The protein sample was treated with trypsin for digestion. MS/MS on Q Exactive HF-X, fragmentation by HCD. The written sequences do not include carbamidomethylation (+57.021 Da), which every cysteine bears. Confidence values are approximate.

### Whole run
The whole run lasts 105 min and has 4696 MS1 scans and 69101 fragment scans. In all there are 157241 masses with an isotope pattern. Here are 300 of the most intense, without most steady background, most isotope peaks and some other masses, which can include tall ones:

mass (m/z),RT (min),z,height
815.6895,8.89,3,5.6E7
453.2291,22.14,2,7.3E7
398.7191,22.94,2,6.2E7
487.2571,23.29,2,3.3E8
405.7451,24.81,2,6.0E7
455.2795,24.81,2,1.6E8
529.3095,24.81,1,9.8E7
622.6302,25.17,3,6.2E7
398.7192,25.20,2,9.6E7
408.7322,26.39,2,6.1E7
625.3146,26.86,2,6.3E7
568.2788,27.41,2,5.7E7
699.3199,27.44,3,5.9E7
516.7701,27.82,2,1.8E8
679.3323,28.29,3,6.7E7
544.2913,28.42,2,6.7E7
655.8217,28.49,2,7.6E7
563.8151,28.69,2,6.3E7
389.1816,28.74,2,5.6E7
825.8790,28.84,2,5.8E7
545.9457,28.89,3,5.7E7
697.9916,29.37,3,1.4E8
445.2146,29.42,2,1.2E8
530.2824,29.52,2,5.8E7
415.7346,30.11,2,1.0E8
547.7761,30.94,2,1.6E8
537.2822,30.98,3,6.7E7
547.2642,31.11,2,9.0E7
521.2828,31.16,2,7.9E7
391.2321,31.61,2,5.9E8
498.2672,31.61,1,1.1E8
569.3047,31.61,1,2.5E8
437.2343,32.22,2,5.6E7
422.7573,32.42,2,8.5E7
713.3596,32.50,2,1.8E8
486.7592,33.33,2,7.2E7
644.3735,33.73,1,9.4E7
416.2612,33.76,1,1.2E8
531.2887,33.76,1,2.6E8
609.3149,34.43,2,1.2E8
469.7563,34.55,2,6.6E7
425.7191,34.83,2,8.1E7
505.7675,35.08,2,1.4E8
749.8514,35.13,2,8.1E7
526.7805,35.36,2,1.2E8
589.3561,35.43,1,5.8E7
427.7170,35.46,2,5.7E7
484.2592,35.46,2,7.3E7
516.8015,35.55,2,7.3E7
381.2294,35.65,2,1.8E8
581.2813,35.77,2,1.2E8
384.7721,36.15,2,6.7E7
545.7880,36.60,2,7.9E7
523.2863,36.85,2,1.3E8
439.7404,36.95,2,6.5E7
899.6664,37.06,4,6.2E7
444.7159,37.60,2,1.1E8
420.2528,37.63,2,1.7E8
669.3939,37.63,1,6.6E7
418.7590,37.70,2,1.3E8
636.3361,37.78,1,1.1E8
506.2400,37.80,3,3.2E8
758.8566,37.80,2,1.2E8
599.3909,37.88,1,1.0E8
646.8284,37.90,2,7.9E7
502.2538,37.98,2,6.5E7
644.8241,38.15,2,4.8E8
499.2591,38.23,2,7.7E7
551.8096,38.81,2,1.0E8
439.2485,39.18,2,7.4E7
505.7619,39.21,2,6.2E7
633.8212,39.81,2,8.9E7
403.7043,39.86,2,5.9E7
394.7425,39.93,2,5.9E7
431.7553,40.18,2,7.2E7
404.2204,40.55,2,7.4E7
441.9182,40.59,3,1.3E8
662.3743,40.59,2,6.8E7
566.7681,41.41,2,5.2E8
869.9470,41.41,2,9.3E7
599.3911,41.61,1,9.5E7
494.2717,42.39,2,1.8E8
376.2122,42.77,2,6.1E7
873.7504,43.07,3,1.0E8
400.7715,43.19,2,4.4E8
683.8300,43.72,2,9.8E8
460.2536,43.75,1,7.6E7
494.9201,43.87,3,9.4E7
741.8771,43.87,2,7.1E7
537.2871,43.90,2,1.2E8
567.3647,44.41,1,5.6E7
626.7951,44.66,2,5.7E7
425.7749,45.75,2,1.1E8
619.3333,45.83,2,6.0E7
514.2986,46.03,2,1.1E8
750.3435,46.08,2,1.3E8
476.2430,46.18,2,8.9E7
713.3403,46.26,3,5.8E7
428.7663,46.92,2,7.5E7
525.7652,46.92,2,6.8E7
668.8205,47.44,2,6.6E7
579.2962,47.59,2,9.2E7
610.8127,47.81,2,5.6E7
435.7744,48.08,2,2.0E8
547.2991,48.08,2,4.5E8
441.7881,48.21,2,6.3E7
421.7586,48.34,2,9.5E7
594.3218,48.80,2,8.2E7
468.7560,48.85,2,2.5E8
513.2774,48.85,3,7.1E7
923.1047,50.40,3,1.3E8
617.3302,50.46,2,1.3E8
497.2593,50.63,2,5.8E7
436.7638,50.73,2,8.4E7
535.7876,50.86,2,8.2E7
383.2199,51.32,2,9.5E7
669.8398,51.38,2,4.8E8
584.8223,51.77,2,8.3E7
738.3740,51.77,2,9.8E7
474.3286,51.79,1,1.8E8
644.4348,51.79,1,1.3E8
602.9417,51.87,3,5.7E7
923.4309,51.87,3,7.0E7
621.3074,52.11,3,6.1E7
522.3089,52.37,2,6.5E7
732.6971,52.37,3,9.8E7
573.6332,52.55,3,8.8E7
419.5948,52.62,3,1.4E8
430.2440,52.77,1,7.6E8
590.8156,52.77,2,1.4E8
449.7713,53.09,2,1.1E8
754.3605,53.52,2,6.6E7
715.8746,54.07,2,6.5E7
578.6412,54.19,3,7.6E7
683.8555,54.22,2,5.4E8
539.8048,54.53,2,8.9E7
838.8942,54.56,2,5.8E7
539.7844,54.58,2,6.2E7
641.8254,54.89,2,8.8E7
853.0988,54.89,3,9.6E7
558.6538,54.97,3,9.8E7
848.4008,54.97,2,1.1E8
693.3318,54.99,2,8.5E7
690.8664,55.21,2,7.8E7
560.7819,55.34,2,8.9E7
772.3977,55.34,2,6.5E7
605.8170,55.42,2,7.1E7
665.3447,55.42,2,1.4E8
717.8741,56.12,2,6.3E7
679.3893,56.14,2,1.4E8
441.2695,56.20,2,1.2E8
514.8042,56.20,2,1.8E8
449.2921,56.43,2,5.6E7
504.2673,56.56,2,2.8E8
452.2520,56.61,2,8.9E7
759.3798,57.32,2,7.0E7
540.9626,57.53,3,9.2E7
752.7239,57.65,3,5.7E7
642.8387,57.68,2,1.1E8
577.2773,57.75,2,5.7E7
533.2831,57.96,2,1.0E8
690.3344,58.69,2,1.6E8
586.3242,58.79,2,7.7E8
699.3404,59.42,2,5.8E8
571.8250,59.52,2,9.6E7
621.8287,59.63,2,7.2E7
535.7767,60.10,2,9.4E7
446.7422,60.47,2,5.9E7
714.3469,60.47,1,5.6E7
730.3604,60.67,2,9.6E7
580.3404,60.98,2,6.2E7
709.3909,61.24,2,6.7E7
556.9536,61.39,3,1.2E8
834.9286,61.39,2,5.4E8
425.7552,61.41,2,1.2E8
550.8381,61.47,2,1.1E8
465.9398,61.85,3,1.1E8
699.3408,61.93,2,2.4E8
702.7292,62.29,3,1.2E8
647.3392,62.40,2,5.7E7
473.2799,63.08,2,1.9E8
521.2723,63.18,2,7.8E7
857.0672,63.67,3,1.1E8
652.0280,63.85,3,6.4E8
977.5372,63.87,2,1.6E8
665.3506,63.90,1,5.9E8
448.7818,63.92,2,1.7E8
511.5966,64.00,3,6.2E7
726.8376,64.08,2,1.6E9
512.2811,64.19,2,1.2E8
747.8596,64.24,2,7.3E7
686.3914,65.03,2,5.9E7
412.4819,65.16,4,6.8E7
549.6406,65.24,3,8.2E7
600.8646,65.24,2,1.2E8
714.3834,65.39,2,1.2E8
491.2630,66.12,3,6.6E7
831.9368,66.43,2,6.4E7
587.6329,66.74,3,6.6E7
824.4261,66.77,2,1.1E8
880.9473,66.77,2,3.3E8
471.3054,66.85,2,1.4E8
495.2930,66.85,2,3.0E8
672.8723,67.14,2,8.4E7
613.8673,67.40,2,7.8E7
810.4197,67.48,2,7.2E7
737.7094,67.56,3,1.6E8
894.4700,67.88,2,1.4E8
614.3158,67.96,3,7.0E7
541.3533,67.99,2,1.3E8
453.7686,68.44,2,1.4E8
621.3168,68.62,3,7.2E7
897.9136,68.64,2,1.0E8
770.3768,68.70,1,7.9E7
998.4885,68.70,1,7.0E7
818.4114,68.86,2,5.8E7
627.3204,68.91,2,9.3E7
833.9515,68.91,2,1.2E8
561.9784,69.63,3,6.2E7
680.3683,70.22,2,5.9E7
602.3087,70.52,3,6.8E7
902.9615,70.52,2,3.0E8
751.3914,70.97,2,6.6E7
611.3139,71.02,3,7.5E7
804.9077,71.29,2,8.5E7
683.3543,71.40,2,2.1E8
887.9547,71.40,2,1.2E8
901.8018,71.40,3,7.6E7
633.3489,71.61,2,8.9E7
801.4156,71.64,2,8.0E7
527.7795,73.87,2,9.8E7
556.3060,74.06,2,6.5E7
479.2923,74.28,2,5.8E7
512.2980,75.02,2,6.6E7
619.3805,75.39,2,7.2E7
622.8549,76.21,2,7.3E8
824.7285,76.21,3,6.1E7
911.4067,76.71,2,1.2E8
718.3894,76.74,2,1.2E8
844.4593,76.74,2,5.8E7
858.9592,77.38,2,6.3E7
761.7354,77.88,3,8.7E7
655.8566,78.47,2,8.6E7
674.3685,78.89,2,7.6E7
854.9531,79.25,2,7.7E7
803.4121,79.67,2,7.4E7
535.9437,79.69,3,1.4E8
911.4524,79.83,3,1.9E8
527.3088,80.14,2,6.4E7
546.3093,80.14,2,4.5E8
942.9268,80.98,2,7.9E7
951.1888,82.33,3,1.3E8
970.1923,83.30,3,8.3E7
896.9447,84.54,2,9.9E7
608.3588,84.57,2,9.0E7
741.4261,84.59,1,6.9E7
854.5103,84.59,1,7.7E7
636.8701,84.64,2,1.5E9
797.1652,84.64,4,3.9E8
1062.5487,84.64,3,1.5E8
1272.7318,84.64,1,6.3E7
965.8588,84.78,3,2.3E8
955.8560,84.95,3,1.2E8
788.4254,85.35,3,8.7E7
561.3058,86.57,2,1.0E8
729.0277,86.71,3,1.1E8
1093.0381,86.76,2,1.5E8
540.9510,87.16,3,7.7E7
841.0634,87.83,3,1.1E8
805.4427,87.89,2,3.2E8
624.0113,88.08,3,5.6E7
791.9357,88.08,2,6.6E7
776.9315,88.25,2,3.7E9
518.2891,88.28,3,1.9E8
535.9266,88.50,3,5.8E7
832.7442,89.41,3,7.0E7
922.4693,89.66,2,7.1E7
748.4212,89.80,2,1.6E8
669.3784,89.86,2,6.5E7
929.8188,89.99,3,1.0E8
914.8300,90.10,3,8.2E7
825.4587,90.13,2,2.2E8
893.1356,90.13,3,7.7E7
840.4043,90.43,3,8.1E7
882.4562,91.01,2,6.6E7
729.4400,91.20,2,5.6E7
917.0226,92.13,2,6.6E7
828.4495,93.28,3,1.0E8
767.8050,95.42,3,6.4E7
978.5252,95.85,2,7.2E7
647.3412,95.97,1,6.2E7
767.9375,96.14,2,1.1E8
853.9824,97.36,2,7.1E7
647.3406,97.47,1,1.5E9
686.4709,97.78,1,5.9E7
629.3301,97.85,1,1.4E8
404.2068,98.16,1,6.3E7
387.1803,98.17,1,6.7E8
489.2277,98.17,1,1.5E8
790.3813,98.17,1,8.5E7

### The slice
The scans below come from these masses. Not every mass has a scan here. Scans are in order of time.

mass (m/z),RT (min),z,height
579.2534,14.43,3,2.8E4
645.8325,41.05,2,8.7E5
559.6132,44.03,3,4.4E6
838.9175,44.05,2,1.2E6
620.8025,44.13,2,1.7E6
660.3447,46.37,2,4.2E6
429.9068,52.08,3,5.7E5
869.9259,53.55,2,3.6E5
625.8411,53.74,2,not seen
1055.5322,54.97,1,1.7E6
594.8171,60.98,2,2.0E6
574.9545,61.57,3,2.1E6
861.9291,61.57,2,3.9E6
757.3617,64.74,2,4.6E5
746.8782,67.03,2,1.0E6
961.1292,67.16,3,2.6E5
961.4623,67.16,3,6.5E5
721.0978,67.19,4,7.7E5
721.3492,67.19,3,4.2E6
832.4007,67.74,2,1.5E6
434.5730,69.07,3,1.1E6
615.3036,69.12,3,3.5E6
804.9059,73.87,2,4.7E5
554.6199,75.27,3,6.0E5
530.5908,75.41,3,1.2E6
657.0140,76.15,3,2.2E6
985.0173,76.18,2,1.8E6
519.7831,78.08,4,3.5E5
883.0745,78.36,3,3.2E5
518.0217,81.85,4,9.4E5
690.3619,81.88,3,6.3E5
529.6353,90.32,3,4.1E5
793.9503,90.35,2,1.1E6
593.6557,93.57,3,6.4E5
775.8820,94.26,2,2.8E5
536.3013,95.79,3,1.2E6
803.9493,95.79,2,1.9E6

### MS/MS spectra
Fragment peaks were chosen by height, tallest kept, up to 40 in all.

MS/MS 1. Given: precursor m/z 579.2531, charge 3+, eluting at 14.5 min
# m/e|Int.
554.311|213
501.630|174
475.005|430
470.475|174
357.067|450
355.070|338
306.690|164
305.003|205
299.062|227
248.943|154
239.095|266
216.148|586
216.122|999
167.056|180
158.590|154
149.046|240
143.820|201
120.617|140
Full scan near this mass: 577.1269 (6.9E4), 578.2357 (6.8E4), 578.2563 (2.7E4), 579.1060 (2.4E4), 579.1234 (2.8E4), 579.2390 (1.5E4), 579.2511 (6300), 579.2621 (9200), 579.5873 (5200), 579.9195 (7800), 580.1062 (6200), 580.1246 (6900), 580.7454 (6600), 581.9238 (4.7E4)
Labelled peaks: none made
Peptide candidates: unassigned

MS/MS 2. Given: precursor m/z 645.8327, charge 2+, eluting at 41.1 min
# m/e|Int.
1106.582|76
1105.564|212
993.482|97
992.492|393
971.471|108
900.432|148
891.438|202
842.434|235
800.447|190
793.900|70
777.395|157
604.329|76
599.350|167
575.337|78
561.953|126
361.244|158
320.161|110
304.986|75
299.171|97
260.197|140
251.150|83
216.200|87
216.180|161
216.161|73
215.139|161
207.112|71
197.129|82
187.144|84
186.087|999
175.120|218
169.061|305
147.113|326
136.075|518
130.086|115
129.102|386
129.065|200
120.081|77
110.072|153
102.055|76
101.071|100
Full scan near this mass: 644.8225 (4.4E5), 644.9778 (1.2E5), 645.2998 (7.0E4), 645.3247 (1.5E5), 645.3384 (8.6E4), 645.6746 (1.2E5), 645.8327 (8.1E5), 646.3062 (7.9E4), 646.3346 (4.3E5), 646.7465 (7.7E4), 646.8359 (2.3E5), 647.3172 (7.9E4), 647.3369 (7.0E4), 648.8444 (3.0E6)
Labelled peaks: 186.087 = b2, 992.492 = y9, 129.102 = y1-H2O, 147.113 = y1, 169.061 = b2-NH3, 1105.564 = y10, 891.438 = y8, 215.139 = internal LT, 361.244 = y3, 777.395 = y7, 260.197 = y2, 130.086 = y1-NH3, 101.071 = immonium Q, 299.171 = b3, 187.144 = internal LT-CO, 197.129 = internal LT-H2O, 575.337 = y5
Peptide candidates: {"GQLTNSDDVTIK": "confident"}

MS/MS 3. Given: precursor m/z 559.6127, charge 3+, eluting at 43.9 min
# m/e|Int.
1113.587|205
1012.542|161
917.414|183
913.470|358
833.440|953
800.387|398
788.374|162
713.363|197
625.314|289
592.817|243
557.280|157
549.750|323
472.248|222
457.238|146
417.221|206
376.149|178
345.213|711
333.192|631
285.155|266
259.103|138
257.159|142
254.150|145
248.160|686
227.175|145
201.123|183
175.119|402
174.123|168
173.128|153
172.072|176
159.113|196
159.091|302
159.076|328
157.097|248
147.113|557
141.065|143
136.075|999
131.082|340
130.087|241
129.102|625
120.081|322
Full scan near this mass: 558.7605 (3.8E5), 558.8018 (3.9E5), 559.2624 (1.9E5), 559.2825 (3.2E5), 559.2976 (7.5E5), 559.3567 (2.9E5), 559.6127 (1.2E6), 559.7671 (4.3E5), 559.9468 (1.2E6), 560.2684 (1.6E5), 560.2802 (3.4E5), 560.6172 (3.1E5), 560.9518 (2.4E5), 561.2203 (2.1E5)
Labelled peaks: 136.075 = immonium Y, 248.160 = y2, 129.102 = y1-H2O, 147.113 = y1, 800.387 = y7, 913.470 = y8, 131.082 = a2, 159.076 = b2, 592.817 = y11++, 130.087 = y1-NH3, 1113.587 = y10, 713.363 = y6, 1012.542 = y9, 457.238 = y8++, 141.065 = b2-H2O, 259.103 = internal SGN
Peptide candidates: {"ASGNYATVISHNVDTK": "confident"}

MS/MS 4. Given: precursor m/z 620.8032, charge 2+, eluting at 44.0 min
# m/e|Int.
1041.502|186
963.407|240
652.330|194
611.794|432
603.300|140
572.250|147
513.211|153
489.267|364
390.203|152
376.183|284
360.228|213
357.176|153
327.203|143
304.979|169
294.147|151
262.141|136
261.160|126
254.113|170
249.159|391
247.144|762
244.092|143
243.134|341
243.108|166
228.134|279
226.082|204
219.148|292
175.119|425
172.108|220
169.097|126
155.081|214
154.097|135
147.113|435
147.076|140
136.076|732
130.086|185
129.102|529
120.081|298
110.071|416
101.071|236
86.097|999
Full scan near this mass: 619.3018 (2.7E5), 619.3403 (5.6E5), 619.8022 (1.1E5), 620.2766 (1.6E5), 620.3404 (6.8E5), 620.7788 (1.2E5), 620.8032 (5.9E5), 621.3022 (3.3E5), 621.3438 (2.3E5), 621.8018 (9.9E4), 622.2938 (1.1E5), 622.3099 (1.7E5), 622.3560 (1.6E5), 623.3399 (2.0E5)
Labelled peaks: 86.097 = immonium L/I, 136.076 = immonium Y, 129.102 = y1-H2O, 147.113 = y1, 611.794 = parent-H2O++, 489.267 = y4, 120.081 = immonium F, 376.183 = y3, 228.134 = internal IN, 101.071 = a1, 172.108 = a2, 652.330 = y5, 1041.502 = y9, 130.086 = y1-NH3, 254.113 = b3-NH3, 243.108 = internal AGN, 572.250 = b6-NH3, 262.141 = y2
Peptide candidates: {"QAAGNFYINDK": "confident"}

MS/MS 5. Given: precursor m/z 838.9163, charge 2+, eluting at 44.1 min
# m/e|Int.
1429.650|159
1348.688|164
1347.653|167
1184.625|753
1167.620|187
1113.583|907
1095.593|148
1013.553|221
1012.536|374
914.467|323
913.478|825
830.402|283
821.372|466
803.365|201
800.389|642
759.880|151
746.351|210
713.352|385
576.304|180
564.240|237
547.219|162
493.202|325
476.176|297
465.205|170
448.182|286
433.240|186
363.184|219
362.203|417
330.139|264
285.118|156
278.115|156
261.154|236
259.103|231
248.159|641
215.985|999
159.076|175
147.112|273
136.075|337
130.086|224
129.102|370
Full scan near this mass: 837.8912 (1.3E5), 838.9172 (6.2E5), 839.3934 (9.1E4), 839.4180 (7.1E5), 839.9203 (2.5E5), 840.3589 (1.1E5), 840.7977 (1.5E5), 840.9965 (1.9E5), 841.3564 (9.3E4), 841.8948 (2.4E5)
The same neutral mass as scan 3, at another charge and at about the same time. The peaks in common include scan 3's b2, y1, y2, y6, y7, y8, y9 and y10.
Labelled peaks: 1113.583 = y10, 913.478 = y8, 1184.625 = y11, 800.389 = y7, 248.159 = y2, 713.352 = y6, 1012.536 = y9, 129.102 = y1-H2O, 136.075 = immonium Y, 493.202 = b5, 476.176 = b5-NH3, 830.402 = parent-NH3++, 147.112 = y1, 330.139 = b4, 564.240 = b6, 259.103 = internal SGN, 130.086 = y1-NH3, 363.184 = y3, 746.351 = b8-H2O, 576.304 = y5, 159.076 = b2, 465.205 = a5, 547.219 = b6-NH3, 1429.650 = b14, 278.115 = internal NY, 759.880 = y14++
Peptide candidates: {"ASGNYATVISHNVDTK": "confident"}

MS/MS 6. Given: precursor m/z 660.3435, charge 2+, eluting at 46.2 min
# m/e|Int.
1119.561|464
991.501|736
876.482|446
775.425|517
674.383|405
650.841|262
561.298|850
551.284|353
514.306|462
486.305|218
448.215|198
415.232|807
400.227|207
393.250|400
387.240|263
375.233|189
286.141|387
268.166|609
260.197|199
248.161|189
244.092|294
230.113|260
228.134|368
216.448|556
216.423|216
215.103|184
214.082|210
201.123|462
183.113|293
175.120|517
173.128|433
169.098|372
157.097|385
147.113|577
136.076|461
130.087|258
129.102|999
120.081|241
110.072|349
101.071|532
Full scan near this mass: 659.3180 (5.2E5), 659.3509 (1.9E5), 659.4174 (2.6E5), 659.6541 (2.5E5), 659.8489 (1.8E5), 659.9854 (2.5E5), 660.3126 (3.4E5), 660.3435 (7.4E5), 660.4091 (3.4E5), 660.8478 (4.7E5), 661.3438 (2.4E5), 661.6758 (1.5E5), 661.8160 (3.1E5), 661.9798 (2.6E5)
Labelled peaks: 561.298 = y5, 991.501 = y9, 101.071 = immonium Q, 175.120 = y1, 775.425 = y7, 1119.561 = y10, 201.123 = b2, 876.482 = y8, 173.128 = a2, 674.383 = y6, 551.284 = y10-H2O++, 183.113 = b2-H2O, 375.233 = y3
Peptide candidates: {"VTQDTTLGELSR": "confident"}

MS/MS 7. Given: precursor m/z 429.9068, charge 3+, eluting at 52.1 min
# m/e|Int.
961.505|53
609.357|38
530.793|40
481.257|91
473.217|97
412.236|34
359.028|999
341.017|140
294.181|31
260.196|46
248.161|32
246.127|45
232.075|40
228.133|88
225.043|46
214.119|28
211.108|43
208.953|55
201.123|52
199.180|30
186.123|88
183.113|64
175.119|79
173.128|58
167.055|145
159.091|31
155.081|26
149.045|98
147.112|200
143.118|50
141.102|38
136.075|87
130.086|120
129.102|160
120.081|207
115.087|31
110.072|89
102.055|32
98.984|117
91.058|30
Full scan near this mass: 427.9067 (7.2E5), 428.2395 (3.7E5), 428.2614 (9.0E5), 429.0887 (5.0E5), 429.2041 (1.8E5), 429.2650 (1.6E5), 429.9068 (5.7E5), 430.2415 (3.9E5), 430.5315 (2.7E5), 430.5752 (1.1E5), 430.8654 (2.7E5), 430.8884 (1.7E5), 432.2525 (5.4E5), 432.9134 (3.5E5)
Labelled peaks: 120.081 = immonium F, 147.112 = y1, 129.102 = y1-H2O, 130.086 = y1-NH3, 481.257 = y9++, 110.072 = immonium H, 228.133 = b2, 961.505 = y9, 211.108 = b2-NH3, 530.793 = y10++, 609.357 = y5, 248.161 = y2, 214.119 = internal VGG
Peptide candidates: {"LNVGGTHFLTTK": "fairly confident"}

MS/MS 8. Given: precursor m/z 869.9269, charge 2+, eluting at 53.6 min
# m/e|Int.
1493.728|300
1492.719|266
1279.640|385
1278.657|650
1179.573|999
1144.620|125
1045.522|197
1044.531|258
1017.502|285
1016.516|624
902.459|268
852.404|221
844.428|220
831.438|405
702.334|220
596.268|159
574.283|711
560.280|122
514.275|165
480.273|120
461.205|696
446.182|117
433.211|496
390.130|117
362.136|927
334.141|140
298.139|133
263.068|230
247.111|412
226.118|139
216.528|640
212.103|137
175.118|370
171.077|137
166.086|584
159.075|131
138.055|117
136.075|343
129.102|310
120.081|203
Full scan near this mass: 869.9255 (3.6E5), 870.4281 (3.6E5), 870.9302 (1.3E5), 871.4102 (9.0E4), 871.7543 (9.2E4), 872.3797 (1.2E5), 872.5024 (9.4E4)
Labelled peaks: 1179.573 = y10, 362.136 = b3, 461.205 = b4, 1278.657 = y11, 1016.516 = y9, 433.211 = a4, 247.111 = b2, 831.438 = y7, 175.118 = y1, 136.075 = immonium Y, 1493.728 = y13 isotope, 902.459 = y8, 1492.719 = y13, 263.068 = internal M(ox)D, 334.141 = a3, 298.139 = b3-CH4SO, 159.075 = internal AS, 560.280 = b5
Peptide candidates: {"VM(ox)DVVYNASNNELVR": "confident"}

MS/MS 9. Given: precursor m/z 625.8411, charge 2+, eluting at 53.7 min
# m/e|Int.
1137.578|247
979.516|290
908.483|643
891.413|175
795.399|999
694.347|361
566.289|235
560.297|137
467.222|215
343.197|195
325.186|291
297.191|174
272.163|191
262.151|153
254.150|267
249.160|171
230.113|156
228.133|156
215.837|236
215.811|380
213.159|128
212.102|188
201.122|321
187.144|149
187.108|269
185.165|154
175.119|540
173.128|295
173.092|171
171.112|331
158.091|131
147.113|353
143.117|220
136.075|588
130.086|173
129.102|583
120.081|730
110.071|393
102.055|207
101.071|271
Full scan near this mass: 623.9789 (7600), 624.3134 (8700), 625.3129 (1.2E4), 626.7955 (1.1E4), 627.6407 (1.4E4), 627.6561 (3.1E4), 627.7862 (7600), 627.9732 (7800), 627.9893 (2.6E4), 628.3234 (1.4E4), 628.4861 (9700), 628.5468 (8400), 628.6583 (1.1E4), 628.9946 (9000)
Labelled peaks: 795.399 = y6, 908.483 = y7, 136.075 = immonium Y, 175.119 = y1, 694.347 = y5, 171.112 = b2, 325.186 = b4-H2O, 979.516 = y8, 101.071 = immonium Q, 254.150 = b3-H2O, 1137.578 = y10, 566.289 = y4, 143.117 = a2, 467.222 = y3, 102.055 = immonium E, 343.197 = b4, 272.163 = b3, 212.102 = internal TQ-H2O, 173.092 = internal TA, 230.113 = internal TQ, 228.133 = internal QV, 560.297 = y10-H2O++, 158.091 = y1-NH3
Peptide candidates: {"LGTALTQVYER": "confident"}

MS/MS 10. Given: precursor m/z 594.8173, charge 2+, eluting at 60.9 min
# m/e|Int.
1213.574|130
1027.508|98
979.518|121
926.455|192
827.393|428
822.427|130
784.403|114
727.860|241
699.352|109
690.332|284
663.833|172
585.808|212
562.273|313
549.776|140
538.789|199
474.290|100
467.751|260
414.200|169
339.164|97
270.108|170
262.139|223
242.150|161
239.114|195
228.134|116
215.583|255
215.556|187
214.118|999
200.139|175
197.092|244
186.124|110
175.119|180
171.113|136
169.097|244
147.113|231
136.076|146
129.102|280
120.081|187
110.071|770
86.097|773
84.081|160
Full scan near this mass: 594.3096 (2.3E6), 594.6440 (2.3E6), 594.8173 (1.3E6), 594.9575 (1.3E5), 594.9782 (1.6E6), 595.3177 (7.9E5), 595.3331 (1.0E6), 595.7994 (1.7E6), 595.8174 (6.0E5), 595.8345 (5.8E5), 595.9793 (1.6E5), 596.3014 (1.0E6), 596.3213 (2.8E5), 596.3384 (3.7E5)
Labelled peaks: 86.097 = immonium L/I, 110.071 = immonium H, 129.102 = y1-H2O, 147.113 = y1, 262.139 = y2, 585.808 = parent-H2O++, 239.114 = b2, 120.081 = immonium F, 84.081 = immonium K-NH3, 474.290 = y4
Peptide candidates: {"HTFTLDLVDK": "leaning"}

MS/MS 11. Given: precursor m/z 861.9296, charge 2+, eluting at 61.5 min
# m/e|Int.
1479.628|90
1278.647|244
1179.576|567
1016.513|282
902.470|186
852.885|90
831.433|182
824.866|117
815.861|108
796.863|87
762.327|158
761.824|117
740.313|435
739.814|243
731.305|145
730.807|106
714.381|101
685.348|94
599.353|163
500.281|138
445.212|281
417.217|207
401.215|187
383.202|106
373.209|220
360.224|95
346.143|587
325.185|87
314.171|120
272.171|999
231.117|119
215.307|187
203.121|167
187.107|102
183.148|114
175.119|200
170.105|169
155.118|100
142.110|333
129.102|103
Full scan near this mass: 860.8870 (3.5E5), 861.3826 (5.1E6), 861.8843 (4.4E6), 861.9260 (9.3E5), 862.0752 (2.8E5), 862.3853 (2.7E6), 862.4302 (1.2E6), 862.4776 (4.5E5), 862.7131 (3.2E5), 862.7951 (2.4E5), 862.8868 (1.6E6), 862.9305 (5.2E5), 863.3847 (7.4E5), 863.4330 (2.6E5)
Against scan 8, the neutral mass is about 15.99 Da lighter. The peaks in common include scan 8's y1, y7, y8, y9, y10 and y11. Moved by the same mass: scan 8's b2 to 231.117, b3 to 346.143, b4 to 445.212.
Labelled peaks: 346.143 = b3, 1179.576 = y10, 1016.513 = y9, 445.212 = b4, 1278.647 = y11, 417.217 = a4, 175.119 = y1, 902.470 = y8, 831.433 = y7, 203.121 = a2, 314.171 = internal DVV, 231.117 = b2
Peptide candidates: {"VMDVVYNASNNELVR": "confident"}

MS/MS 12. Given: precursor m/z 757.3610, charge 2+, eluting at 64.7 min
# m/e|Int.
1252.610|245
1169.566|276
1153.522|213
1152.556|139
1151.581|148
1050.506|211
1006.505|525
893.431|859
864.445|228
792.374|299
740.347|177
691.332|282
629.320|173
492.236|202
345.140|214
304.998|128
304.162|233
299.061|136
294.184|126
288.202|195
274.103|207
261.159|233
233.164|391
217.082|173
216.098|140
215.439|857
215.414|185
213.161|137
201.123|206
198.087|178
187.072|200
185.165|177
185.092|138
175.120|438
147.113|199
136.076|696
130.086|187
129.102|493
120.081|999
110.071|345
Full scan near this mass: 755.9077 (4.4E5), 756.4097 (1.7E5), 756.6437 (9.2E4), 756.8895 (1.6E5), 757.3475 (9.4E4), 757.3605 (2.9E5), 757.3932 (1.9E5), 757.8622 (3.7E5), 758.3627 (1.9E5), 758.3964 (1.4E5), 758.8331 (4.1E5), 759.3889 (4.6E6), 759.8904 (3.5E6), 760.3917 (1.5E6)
Labelled peaks: 893.431 = y7, 136.076 = immonium Y, 1006.505 = y8, 175.120 = y1, 792.374 = y6, 691.332 = y5, 1169.566 = y9, 345.140 = b4, 274.103 = internal SGE, 492.236 = y3, 198.087 = b3-H2O, 1151.581 = y9-H2O, 216.098 = b3, 1152.556 = y9-NH3
Peptide candidates: {"ASGEYLTTAQWMR": "confident"}

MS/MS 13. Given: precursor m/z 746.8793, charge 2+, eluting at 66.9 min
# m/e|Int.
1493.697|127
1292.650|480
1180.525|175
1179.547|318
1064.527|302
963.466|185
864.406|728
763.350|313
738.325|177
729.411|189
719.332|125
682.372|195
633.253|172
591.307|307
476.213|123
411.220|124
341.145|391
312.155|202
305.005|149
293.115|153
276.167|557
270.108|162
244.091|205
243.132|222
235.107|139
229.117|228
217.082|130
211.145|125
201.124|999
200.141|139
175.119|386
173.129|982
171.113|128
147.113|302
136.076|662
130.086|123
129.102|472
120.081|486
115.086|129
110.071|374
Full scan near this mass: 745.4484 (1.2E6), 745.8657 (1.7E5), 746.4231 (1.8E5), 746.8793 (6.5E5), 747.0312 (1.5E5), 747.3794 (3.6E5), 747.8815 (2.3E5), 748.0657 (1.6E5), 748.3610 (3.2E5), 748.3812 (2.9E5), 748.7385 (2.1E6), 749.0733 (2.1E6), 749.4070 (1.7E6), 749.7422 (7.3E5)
Labelled peaks: 201.124 = b2, 173.129 = a2, 864.406 = y8, 276.167 = y2, 1292.650 = y12, 175.119 = y1, 1179.547 = y11, 763.350 = y7, 591.307 = y5, 1064.527 = y10, 229.117 = internal LD, 963.466 = y9, 217.082 = internal DT, 411.220 = b4-H2O
Peptide candidates: {"TVLDTVTGDLSDTR": "confident"}

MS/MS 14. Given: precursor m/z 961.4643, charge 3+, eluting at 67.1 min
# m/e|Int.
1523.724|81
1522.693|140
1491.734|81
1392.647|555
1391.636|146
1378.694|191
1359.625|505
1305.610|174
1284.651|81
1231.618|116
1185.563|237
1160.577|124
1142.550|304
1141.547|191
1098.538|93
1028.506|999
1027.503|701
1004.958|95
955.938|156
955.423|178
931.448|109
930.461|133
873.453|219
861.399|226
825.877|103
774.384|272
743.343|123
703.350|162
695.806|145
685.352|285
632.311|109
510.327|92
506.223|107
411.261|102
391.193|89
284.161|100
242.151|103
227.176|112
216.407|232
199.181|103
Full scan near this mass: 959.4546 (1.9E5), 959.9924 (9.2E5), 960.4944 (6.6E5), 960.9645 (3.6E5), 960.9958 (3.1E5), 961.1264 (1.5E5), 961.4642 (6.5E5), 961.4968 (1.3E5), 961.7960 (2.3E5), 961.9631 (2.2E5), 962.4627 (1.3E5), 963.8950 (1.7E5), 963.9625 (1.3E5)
Labelled peaks: 774.384 = y8, 861.399 = b16++, 873.453 = y9, 1378.694 = y14, 955.423 = b18++, 703.350 = y7, 695.806 = b13++, 1160.577 = y12, 743.343 = b14-H2O++, 1231.618 = y13, 632.311 = y6, 242.151 = internal VAA, 825.877 = b15++, 1004.958 = b19++
Peptide candidates: {"LSHDNDAEVAHNSIFAMGVVAAGTNNAR via the M+1 peak": "fairly confident"}

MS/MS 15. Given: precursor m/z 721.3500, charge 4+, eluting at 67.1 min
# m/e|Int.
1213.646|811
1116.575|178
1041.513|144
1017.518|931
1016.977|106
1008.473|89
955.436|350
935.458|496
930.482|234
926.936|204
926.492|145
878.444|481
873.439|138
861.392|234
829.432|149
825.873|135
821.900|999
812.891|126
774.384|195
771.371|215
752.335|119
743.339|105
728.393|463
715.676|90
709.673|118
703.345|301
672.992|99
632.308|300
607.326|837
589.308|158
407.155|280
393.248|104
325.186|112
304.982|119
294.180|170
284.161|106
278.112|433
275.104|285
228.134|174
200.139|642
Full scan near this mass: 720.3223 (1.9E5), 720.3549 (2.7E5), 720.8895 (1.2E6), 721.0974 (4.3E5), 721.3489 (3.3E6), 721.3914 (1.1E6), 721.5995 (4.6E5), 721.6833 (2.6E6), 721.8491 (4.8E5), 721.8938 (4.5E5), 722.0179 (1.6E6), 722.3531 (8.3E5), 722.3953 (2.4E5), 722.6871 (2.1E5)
Labelled peaks: 955.436 = b18++, 703.345 = y7, 632.308 = y6, 861.392 = b16++, 774.384 = y8, 873.439 = y9, 825.873 = b15++, 752.335 = b14++, 743.339 = b14-H2O++
Peptide candidates: {"LSHDNDAEVAHNSIFAMGVVAAGTNNAR via the M+1 peak": "fairly confident"}

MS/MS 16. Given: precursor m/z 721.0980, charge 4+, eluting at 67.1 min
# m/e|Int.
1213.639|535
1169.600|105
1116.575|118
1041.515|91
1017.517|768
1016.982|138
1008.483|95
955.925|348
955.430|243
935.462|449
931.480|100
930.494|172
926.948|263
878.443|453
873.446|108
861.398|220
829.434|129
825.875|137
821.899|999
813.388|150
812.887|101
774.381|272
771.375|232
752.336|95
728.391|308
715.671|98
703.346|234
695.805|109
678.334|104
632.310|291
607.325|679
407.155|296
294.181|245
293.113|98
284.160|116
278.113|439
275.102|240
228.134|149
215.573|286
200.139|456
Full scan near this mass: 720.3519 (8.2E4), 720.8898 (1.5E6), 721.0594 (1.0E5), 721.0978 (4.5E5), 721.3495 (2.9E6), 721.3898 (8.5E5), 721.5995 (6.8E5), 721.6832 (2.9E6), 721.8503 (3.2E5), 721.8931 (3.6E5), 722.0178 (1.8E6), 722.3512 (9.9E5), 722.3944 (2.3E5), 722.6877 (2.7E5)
Labelled peaks: 955.925 = b18++ isotope, 632.310 = y6, 774.381 = y8, 955.430 = b18++, 703.346 = y7, 861.398 = b16++, 825.875 = b15++, 695.805 = b13++, 873.446 = y9, 752.336 = b14++
Peptide candidates: {"LSHDNDAEVAHNSIFAMGVVAAGTNNAR": "fairly confident"}
Probably mixed in: NLPVSTTPDDILR (2+, m/z 720.89): 228.134 = b2, 728.391 = y6, 829.434 = y7, 1017.517 = y9, 1213.639 = y11

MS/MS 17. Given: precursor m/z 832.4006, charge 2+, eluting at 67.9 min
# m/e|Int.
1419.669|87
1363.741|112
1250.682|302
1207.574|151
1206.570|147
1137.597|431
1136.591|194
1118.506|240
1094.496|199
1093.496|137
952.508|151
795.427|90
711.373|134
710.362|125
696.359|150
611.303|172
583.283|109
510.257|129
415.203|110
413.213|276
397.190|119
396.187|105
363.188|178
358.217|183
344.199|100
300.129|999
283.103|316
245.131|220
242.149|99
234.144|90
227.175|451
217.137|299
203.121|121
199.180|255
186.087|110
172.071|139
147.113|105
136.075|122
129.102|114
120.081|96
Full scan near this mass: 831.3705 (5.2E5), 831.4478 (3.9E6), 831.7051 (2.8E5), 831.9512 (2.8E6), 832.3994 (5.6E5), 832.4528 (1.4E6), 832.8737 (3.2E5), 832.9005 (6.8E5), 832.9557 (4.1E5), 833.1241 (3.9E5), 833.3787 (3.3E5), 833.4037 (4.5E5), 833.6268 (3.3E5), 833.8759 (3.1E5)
Labelled peaks: 217.137 = a2, 1118.506 = y10, 245.131 = b2, 136.075 = immonium Y, 129.102 = y1-H2O, 415.203 = b4-H2O, 147.113 = y1, 120.081 = immonium F, 234.144 = y2, 1419.669 = y13
Peptide candidates: {"MLTSITTGDFEAYSK": "fairly confident"}

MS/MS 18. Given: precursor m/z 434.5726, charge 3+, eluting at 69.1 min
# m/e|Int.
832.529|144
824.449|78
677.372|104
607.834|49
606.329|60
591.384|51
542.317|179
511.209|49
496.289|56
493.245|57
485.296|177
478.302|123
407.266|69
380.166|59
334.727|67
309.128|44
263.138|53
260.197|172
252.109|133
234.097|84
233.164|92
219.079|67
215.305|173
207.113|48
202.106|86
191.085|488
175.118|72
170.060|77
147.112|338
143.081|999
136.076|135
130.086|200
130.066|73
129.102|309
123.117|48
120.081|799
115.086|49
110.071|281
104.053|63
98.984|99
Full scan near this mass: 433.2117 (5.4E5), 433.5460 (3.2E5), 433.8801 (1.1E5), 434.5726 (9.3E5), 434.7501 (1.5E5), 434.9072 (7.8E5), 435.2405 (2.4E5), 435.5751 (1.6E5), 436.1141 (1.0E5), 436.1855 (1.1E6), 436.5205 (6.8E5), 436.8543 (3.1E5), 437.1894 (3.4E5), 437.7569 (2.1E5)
Labelled peaks: 120.081 = immonium F, 191.085 = a2, 147.112 = y1, 129.102 = y1-H2O, 110.071 = immonium H, 130.086 = y1-NH3, 542.317 = y11++, 485.296 = y9++, 260.197 = y2, 832.529 = y8, 252.109 = internal GGH, 478.302 = y4, 407.266 = y3, 219.079 = b2, 104.053 = immonium M, 591.384 = y5, 607.834 = y12++, 309.128 = internal GGHG
Peptide candidates: {"SMGGHGALIAFLK": "confident"}

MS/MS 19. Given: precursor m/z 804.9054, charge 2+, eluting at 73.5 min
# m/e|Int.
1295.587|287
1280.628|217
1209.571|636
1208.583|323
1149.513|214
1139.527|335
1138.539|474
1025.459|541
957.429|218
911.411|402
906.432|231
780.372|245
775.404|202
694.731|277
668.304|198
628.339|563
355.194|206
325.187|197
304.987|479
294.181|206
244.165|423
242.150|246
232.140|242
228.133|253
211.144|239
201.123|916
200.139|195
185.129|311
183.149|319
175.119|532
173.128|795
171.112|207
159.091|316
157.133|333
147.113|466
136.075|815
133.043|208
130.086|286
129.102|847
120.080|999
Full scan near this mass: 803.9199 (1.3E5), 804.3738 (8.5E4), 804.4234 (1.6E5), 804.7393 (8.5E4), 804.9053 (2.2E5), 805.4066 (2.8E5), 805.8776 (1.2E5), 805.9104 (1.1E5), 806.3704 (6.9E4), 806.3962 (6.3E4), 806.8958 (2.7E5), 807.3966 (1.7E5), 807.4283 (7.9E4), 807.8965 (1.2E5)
Labelled peaks: 120.080 = immonium F, 1209.571 = y11, 1025.459 = y9, 175.119 = y1, 1138.539 = y10, 911.411 = y8, 157.133 = a2, 185.129 = b2, 242.150 = b3, 780.372 = y7, 232.140 = y2, 1280.628 = y12, 133.043 = immonium C(cam)
Peptide candidates: {"ALGSAALNMCFVAAGR": "confident"}

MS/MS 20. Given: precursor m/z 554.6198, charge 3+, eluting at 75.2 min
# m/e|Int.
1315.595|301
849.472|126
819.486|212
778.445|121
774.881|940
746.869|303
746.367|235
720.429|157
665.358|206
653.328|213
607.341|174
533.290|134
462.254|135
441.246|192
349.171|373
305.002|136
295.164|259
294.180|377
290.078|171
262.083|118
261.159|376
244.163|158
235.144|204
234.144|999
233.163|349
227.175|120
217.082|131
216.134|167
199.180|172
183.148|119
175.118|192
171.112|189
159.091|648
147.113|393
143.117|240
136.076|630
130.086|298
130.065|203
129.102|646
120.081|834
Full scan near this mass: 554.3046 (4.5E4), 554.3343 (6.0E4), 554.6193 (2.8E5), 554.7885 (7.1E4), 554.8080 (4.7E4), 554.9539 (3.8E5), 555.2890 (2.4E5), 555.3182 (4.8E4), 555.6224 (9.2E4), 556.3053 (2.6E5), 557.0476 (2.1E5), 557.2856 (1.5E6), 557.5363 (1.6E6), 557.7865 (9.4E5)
Labelled peaks: 234.144 = y2, 774.881 = y13++, 120.081 = immonium F, 159.091 = immonium W, 129.102 = y1-H2O, 147.113 = y1, 349.171 = y3, 746.869 = y12++ isotope, 130.086 = y1-NH3, 143.117 = a2, 746.367 = y12++, 653.328 = y11++, 171.112 = b2, 216.134 = y2-H2O, 462.254 = y4, 533.290 = y5
Peptide candidates: {"LGWERPGWFALDSK": "confident"}

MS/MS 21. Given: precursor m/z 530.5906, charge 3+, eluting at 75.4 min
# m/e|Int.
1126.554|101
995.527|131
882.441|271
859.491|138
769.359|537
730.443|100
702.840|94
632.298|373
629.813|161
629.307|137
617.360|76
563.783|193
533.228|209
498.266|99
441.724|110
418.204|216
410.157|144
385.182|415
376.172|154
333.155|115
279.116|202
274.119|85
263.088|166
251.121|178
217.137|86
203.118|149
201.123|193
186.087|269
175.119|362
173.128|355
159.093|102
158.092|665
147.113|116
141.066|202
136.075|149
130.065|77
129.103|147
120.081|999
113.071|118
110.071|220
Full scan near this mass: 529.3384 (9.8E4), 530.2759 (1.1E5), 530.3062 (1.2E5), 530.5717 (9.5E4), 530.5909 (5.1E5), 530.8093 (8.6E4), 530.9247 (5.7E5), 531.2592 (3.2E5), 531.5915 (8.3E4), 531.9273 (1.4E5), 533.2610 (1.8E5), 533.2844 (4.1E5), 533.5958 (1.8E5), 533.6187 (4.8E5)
Labelled peaks: 120.081 = immonium F, 158.092 = a2, 769.359 = y6, 385.182 = y6++, 632.298 = y5, 175.119 = y1, 882.441 = y7, 186.087 = b2, 110.071 = immonium H, 418.204 = y3, 533.228 = y4, 279.116 = internal FM, 563.783 = y9++, 251.121 = internal FM-CO, 263.088 = internal MM, 629.813 = y10++ isotope, 376.172 = internal MML, 410.157 = internal FMM, 629.307 = y10++, 995.527 = y8, 333.155 = b3, 441.724 = y7++, 498.266 = y8++, 702.840 = y11++
Peptide candidates: {"NAFMMLIHVDQDR": "confident"}

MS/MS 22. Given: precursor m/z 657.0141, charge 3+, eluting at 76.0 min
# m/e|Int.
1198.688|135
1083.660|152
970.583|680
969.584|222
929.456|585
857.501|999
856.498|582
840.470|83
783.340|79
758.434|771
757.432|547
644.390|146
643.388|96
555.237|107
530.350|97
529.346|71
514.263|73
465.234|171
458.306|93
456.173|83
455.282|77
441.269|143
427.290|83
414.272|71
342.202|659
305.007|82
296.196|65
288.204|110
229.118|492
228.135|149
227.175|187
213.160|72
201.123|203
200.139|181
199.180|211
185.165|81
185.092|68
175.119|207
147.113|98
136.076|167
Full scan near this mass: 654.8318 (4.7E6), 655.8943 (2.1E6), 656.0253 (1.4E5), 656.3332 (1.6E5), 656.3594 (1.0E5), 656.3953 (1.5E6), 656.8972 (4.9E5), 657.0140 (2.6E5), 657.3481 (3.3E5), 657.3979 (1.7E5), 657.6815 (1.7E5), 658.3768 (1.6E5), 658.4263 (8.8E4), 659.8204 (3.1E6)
Labelled peaks: 929.456 = y8, 200.139 = a2, 465.234 = y8++, 228.135 = b2, 147.113 = y1, 514.263 = b5
Peptide candidates: {"NIAQSIVSNIPENDIVDK": "tentative"}

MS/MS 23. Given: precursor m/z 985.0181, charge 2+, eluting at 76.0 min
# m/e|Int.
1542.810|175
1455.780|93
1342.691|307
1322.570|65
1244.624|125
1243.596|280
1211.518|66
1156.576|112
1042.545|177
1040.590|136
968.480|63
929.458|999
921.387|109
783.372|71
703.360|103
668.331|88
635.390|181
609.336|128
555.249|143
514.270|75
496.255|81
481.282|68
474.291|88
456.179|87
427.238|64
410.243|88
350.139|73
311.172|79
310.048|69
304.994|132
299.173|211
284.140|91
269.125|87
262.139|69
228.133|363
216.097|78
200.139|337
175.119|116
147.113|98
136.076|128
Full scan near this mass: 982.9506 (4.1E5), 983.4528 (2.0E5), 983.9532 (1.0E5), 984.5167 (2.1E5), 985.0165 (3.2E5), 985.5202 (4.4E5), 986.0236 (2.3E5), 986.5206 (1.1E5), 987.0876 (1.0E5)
Labelled peaks: 929.458 = y8, 228.133 = b2, 200.139 = a2, 1342.691 = y12, 1243.596 = y11, 299.173 = b3, 1042.545 = y9, 1542.810 = y14, 1040.590 = b10, 609.336 = b6-H2O, 1156.576 = y10, 703.360 = y6, 147.113 = y1, 1455.780 = y13, 668.331 = internal PENDIV, 474.291 = y4, 496.255 = b5-H2O, 216.097 = internal QS, 514.270 = b5, 262.139 = y2, 427.238 = b4
Peptide candidates: {"NIAQSIVSNIPENDIVDK": "confident"}

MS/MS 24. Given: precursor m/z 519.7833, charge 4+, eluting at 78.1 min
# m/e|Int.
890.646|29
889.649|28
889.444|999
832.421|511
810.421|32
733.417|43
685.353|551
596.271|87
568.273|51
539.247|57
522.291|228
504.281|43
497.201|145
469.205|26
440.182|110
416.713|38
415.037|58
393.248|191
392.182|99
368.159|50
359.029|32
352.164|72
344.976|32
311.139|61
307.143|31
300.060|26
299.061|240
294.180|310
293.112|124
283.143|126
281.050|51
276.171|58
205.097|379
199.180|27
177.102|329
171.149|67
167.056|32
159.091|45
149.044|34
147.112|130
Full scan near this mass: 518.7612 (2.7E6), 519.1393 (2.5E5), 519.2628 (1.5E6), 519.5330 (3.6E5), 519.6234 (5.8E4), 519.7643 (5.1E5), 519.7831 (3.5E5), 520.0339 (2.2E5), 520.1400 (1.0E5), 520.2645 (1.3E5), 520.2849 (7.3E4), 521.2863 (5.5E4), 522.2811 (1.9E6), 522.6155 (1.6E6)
Labelled peaks: 685.353 = y12++, 294.180 = y2, 147.112 = y1, 352.164 = internal DVH, 171.149 = a2, 276.171 = y2-H2O, 159.091 = immonium W, 733.417 = y7
Peptide candidates: {"VVGDVHVAELWHGPTLAFK via the M+1 peak": "tentative"}

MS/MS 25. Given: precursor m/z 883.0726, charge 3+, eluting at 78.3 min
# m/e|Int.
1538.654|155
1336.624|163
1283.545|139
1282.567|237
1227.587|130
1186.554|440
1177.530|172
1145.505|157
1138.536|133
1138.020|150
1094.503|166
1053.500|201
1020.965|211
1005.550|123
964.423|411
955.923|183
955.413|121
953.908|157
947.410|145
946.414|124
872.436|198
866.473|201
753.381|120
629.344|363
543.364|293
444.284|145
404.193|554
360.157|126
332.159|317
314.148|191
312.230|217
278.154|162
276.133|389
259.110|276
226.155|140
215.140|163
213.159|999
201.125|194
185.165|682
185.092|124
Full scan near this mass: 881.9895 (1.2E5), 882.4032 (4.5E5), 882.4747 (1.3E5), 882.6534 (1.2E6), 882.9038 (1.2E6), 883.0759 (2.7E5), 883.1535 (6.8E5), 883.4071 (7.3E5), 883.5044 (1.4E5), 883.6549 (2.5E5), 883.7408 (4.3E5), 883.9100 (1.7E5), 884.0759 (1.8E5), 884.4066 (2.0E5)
Labelled peaks: 1186.554 = y21++, 964.423 = y17++, 276.133 = b2, 332.159 = internal PSF, 259.110 = b2-NH3, 1282.567 = y10, 1020.965 = y18++, 955.923 = y17-NH3++, 1177.530 = b11-H2O, 1094.503 = y19++, 278.154 = y2, 1145.505 = y9, 1138.020 = y20++, 955.413 = y17-H2O++
Peptide candidates: {"FQPSFLGMESAGIHETCYNSIMK": "fairly confident"}

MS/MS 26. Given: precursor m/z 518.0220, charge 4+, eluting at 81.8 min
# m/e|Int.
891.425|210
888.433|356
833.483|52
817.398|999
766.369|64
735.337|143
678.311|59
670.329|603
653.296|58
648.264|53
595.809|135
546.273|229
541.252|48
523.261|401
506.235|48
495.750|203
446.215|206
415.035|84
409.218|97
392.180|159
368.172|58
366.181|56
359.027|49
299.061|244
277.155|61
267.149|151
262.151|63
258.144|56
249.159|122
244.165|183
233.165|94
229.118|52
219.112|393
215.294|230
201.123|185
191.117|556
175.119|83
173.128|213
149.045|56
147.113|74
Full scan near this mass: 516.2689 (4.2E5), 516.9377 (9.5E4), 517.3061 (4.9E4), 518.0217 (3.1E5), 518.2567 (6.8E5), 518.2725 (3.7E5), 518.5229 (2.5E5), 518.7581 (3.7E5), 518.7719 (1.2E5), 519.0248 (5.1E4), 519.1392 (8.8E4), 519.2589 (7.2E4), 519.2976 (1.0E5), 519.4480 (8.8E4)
Labelled peaks: 191.117 = y3++, 888.433 = y17-NH3++, 546.273 = y10++, 891.425 = y8, 446.215 = y8++, 495.750 = y9++, 244.165 = y2, 392.180 = b3, 735.337 = y6, 595.809 = y11++, 249.159 = a2, 147.113 = y1, 766.369 = b7, 277.155 = b2, 678.311 = y5, 368.172 = y6++, 258.144 = internal TVG, 541.252 = y4
Peptide candidates: {"YLDLFGGIVTVGVGHCHPK": "confident"}

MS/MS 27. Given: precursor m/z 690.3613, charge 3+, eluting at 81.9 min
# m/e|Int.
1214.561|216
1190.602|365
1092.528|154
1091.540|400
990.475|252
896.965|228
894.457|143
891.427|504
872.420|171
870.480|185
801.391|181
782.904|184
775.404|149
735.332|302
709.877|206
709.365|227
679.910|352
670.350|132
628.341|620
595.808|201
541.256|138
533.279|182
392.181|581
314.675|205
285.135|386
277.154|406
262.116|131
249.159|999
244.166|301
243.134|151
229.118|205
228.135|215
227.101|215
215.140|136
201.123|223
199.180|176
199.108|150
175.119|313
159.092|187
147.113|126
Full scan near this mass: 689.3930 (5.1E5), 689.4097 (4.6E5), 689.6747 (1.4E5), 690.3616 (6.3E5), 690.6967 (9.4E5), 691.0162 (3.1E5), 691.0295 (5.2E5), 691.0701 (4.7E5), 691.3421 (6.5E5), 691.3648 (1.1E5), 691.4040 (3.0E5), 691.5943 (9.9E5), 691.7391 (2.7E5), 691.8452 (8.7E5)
The same neutral mass as scan 26, at another charge and at about the same time. The peaks in common include that scan's b2, b3, y1, y2, y4, y6, y8 and y11++.
Labelled peaks: 249.159 = a2, 392.181 = b3, 891.427 = y8, 277.154 = b2, 1091.540 = y10, 1190.602 = y11, 735.332 = y6, 244.166 = y2, 896.965 = y17++, 709.365 = b6, 201.123 = internal VT, 228.135 = internal GGI, 229.118 = internal LD, 595.808 = y11++, 782.904 = y15++, 541.256 = y4, 262.116 = internal FGG, 147.113 = y1
Peptide candidates: {"YLDLFGGIVTVGVGHCHPK": "confident"}

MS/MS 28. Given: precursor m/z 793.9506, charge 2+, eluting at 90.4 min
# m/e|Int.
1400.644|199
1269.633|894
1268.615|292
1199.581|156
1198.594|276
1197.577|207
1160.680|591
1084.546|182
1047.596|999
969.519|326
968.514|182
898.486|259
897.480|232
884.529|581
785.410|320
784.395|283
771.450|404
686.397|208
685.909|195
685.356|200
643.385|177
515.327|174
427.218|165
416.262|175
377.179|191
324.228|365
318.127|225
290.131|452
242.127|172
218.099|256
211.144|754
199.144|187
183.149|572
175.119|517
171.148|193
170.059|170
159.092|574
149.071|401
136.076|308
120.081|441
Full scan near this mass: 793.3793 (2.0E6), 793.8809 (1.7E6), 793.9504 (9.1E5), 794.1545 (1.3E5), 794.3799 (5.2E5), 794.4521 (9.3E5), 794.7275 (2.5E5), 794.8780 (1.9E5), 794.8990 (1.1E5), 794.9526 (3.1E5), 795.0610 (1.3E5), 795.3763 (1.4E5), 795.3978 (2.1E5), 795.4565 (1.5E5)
Labelled peaks: 1047.596 = y8, 1160.680 = y9, 884.529 = y7, 175.119 = y1, 771.450 = y6, 324.228 = internal PIL, 136.076 = immonium Y, 685.356 = b6-H2O, 685.909 = y11++, 643.385 = y5, 416.262 = y3, 515.327 = y4, 427.218 = b4
Peptide candidates: {"SEPILYLQQVLQR": "confident"}

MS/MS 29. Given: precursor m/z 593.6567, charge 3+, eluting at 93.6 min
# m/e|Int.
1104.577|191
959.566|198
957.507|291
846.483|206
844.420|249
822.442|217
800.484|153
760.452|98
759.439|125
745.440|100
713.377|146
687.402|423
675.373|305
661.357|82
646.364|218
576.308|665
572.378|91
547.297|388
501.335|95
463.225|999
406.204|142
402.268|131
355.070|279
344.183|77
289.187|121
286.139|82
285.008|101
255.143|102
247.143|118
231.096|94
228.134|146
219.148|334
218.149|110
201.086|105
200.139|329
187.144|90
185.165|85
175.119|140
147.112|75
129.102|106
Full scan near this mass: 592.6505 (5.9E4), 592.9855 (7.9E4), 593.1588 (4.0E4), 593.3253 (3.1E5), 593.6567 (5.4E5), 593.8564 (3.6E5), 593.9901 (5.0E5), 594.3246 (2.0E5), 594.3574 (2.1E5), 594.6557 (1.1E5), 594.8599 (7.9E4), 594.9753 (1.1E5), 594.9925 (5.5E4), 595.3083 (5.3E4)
Labelled peaks: none made
Peptide candidates: unknown

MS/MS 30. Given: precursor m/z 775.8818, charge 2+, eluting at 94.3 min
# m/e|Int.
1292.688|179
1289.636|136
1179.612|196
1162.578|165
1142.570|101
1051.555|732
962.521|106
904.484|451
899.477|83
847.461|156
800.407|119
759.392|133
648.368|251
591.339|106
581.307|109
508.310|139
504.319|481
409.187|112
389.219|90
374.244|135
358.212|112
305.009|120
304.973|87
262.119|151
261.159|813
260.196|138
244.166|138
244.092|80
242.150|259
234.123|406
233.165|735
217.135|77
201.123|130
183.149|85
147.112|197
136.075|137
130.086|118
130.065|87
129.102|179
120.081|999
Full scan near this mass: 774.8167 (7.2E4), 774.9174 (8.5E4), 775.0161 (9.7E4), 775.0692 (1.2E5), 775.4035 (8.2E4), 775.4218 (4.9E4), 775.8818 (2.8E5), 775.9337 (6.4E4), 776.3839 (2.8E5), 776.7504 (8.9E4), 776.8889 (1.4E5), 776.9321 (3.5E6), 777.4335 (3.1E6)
Labelled peaks: 120.081 = immonium F, 234.123 = a2, 147.112 = y1, 129.102 = y1-H2O, 262.119 = b2, 508.310 = y4, 260.196 = y2, 136.075 = immonium Y, 1289.636 = y10, 800.407 = y6, 130.086 = y1-NH3, 409.187 = b3, 1142.570 = y9, 899.477 = y7
Peptide candidates: {"NFFNEVYETFIK": "confident"}

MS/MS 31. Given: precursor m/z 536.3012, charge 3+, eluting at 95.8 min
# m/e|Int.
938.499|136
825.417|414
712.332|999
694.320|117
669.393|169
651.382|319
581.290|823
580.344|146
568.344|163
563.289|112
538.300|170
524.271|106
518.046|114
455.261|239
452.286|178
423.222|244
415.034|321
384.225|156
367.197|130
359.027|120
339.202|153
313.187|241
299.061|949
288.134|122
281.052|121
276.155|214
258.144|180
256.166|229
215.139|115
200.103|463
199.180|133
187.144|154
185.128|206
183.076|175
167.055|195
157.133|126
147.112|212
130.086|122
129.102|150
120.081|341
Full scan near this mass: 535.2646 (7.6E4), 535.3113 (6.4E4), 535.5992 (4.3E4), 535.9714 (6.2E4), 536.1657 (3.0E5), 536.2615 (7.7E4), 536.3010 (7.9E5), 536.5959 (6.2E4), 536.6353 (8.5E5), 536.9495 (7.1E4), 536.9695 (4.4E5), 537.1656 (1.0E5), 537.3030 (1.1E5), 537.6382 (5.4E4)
Labelled peaks: 712.332 = y6, 581.290 = y5, 200.103 = b2, 825.417 = y7, 120.081 = immonium F, 651.382 = b7-H2O, 423.222 = y3, 313.187 = b3, 455.261 = b5, 256.166 = internal LAA, 276.155 = y2, 147.112 = y1, 185.128 = internal LA, 258.144 = y2-H2O, 183.076 = b2-NH3, 669.393 = b7, 568.344 = b6, 384.225 = b4, 187.144 = internal IT-CO, 129.102 = y1-H2O, 938.499 = y8, 367.197 = b4-NH3, 157.133 = internal LA-CO, 130.086 = y1-NH3, 694.320 = y6-H2O, 215.139 = internal IT, 524.271 = y4
Peptide candidates: {"AQLAAITLIMGTFEK": "confident"}

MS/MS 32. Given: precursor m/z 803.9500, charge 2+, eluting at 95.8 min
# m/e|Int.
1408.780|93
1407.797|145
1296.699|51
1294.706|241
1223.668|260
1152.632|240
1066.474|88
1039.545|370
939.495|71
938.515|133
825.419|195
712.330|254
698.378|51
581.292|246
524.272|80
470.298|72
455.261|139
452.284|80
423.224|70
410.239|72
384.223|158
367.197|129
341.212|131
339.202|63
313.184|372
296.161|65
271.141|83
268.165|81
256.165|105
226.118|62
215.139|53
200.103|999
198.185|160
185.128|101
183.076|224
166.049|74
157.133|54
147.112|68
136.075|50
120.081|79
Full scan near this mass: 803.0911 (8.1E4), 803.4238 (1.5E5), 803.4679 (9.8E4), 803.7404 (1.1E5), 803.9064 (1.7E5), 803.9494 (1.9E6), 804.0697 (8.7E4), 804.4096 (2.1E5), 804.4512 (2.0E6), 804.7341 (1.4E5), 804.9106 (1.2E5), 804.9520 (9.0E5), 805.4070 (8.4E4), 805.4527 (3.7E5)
Same neutral mass as scan 31, in a different charge state and at about the same time. Recurring here: that scan's b4, b5, y1, y3, y4, y5, y6 and y7.
Labelled peaks: 200.103 = b2, 313.184 = b3, 1039.545 = y9, 1223.668 = y11, 712.330 = y6, 581.292 = y5, 1294.706 = y12, 1152.632 = y10, 183.076 = b2-NH3, 825.419 = y7, 384.223 = b4, 1407.797 = y13, 455.261 = b5, 367.197 = b4-NH3, 256.165 = internal LAA, 185.128 = internal LA, 524.272 = y4, 120.081 = immonium F, 423.224 = y3, 147.112 = y1, 296.161 = b3-NH3, 157.133 = internal LA-CO, 215.139 = internal IT
Peptide candidates: {"AQLAAITLIMGTFEK": "confident"}

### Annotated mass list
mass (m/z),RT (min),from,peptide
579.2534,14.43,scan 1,unassigned
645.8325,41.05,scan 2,GQLTNSDDVTIK
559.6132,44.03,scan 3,ASGNYATVISHNVDTK
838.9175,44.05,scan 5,ASGNYATVISHNVDTK
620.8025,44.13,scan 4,QAAGNFYINDK
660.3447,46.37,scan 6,VTQDTTLGELSR
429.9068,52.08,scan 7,LNVGGTHFLTTK
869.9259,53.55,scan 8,VM(ox)DVVYNASNNELVR
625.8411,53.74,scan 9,LGTALTQVYER
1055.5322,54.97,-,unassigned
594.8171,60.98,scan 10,HTFTLDLVDK (uncertain)
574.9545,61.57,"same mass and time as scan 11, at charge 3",VMDVVYNASNNELVR
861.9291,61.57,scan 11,VMDVVYNASNNELVR
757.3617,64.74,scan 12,ASGEYLTTAQWMR
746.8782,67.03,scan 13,TVLDTVTGDLSDTR
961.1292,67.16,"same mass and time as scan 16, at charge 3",LSHDNDAEVAHNSIFAMGVVAAGTNNAR
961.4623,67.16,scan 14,LSHDNDAEVAHNSIFAMGVVAAGTNNAR via the M+1 peak
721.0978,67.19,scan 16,LSHDNDAEVAHNSIFAMGVVAAGTNNAR
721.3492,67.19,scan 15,LSHDNDAEVAHNSIFAMGVVAAGTNNAR via the M+1 peak
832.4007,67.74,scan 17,MLTSITTGDFEAYSK
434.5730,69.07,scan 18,SMGGHGALIAFLK
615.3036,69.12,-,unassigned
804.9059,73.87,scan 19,ALGSAALNMCFVAAGR
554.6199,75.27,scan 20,LGWERPGWFALDSK
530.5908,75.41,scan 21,NAFMMLIHVDQDR
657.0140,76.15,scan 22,NIAQSIVSNIPENDIVDK (uncertain)
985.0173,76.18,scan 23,NIAQSIVSNIPENDIVDK
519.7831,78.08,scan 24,VVGDVHVAELWHGPTLAFK via the M+1 peak (only a guess)
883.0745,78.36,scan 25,FQPSFLGMESAGIHETCYNSIMK
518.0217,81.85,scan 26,YLDLFGGIVTVGVGHCHPK
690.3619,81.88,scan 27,YLDLFGGIVTVGVGHCHPK
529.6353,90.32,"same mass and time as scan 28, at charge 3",SEPILYLQQVLQR
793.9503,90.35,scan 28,SEPILYLQQVLQR
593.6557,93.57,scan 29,unassigned
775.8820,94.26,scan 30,NFFNEVYETFIK
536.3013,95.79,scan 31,AQLAAITLIMGTFEK
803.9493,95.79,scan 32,AQLAAITLIMGTFEK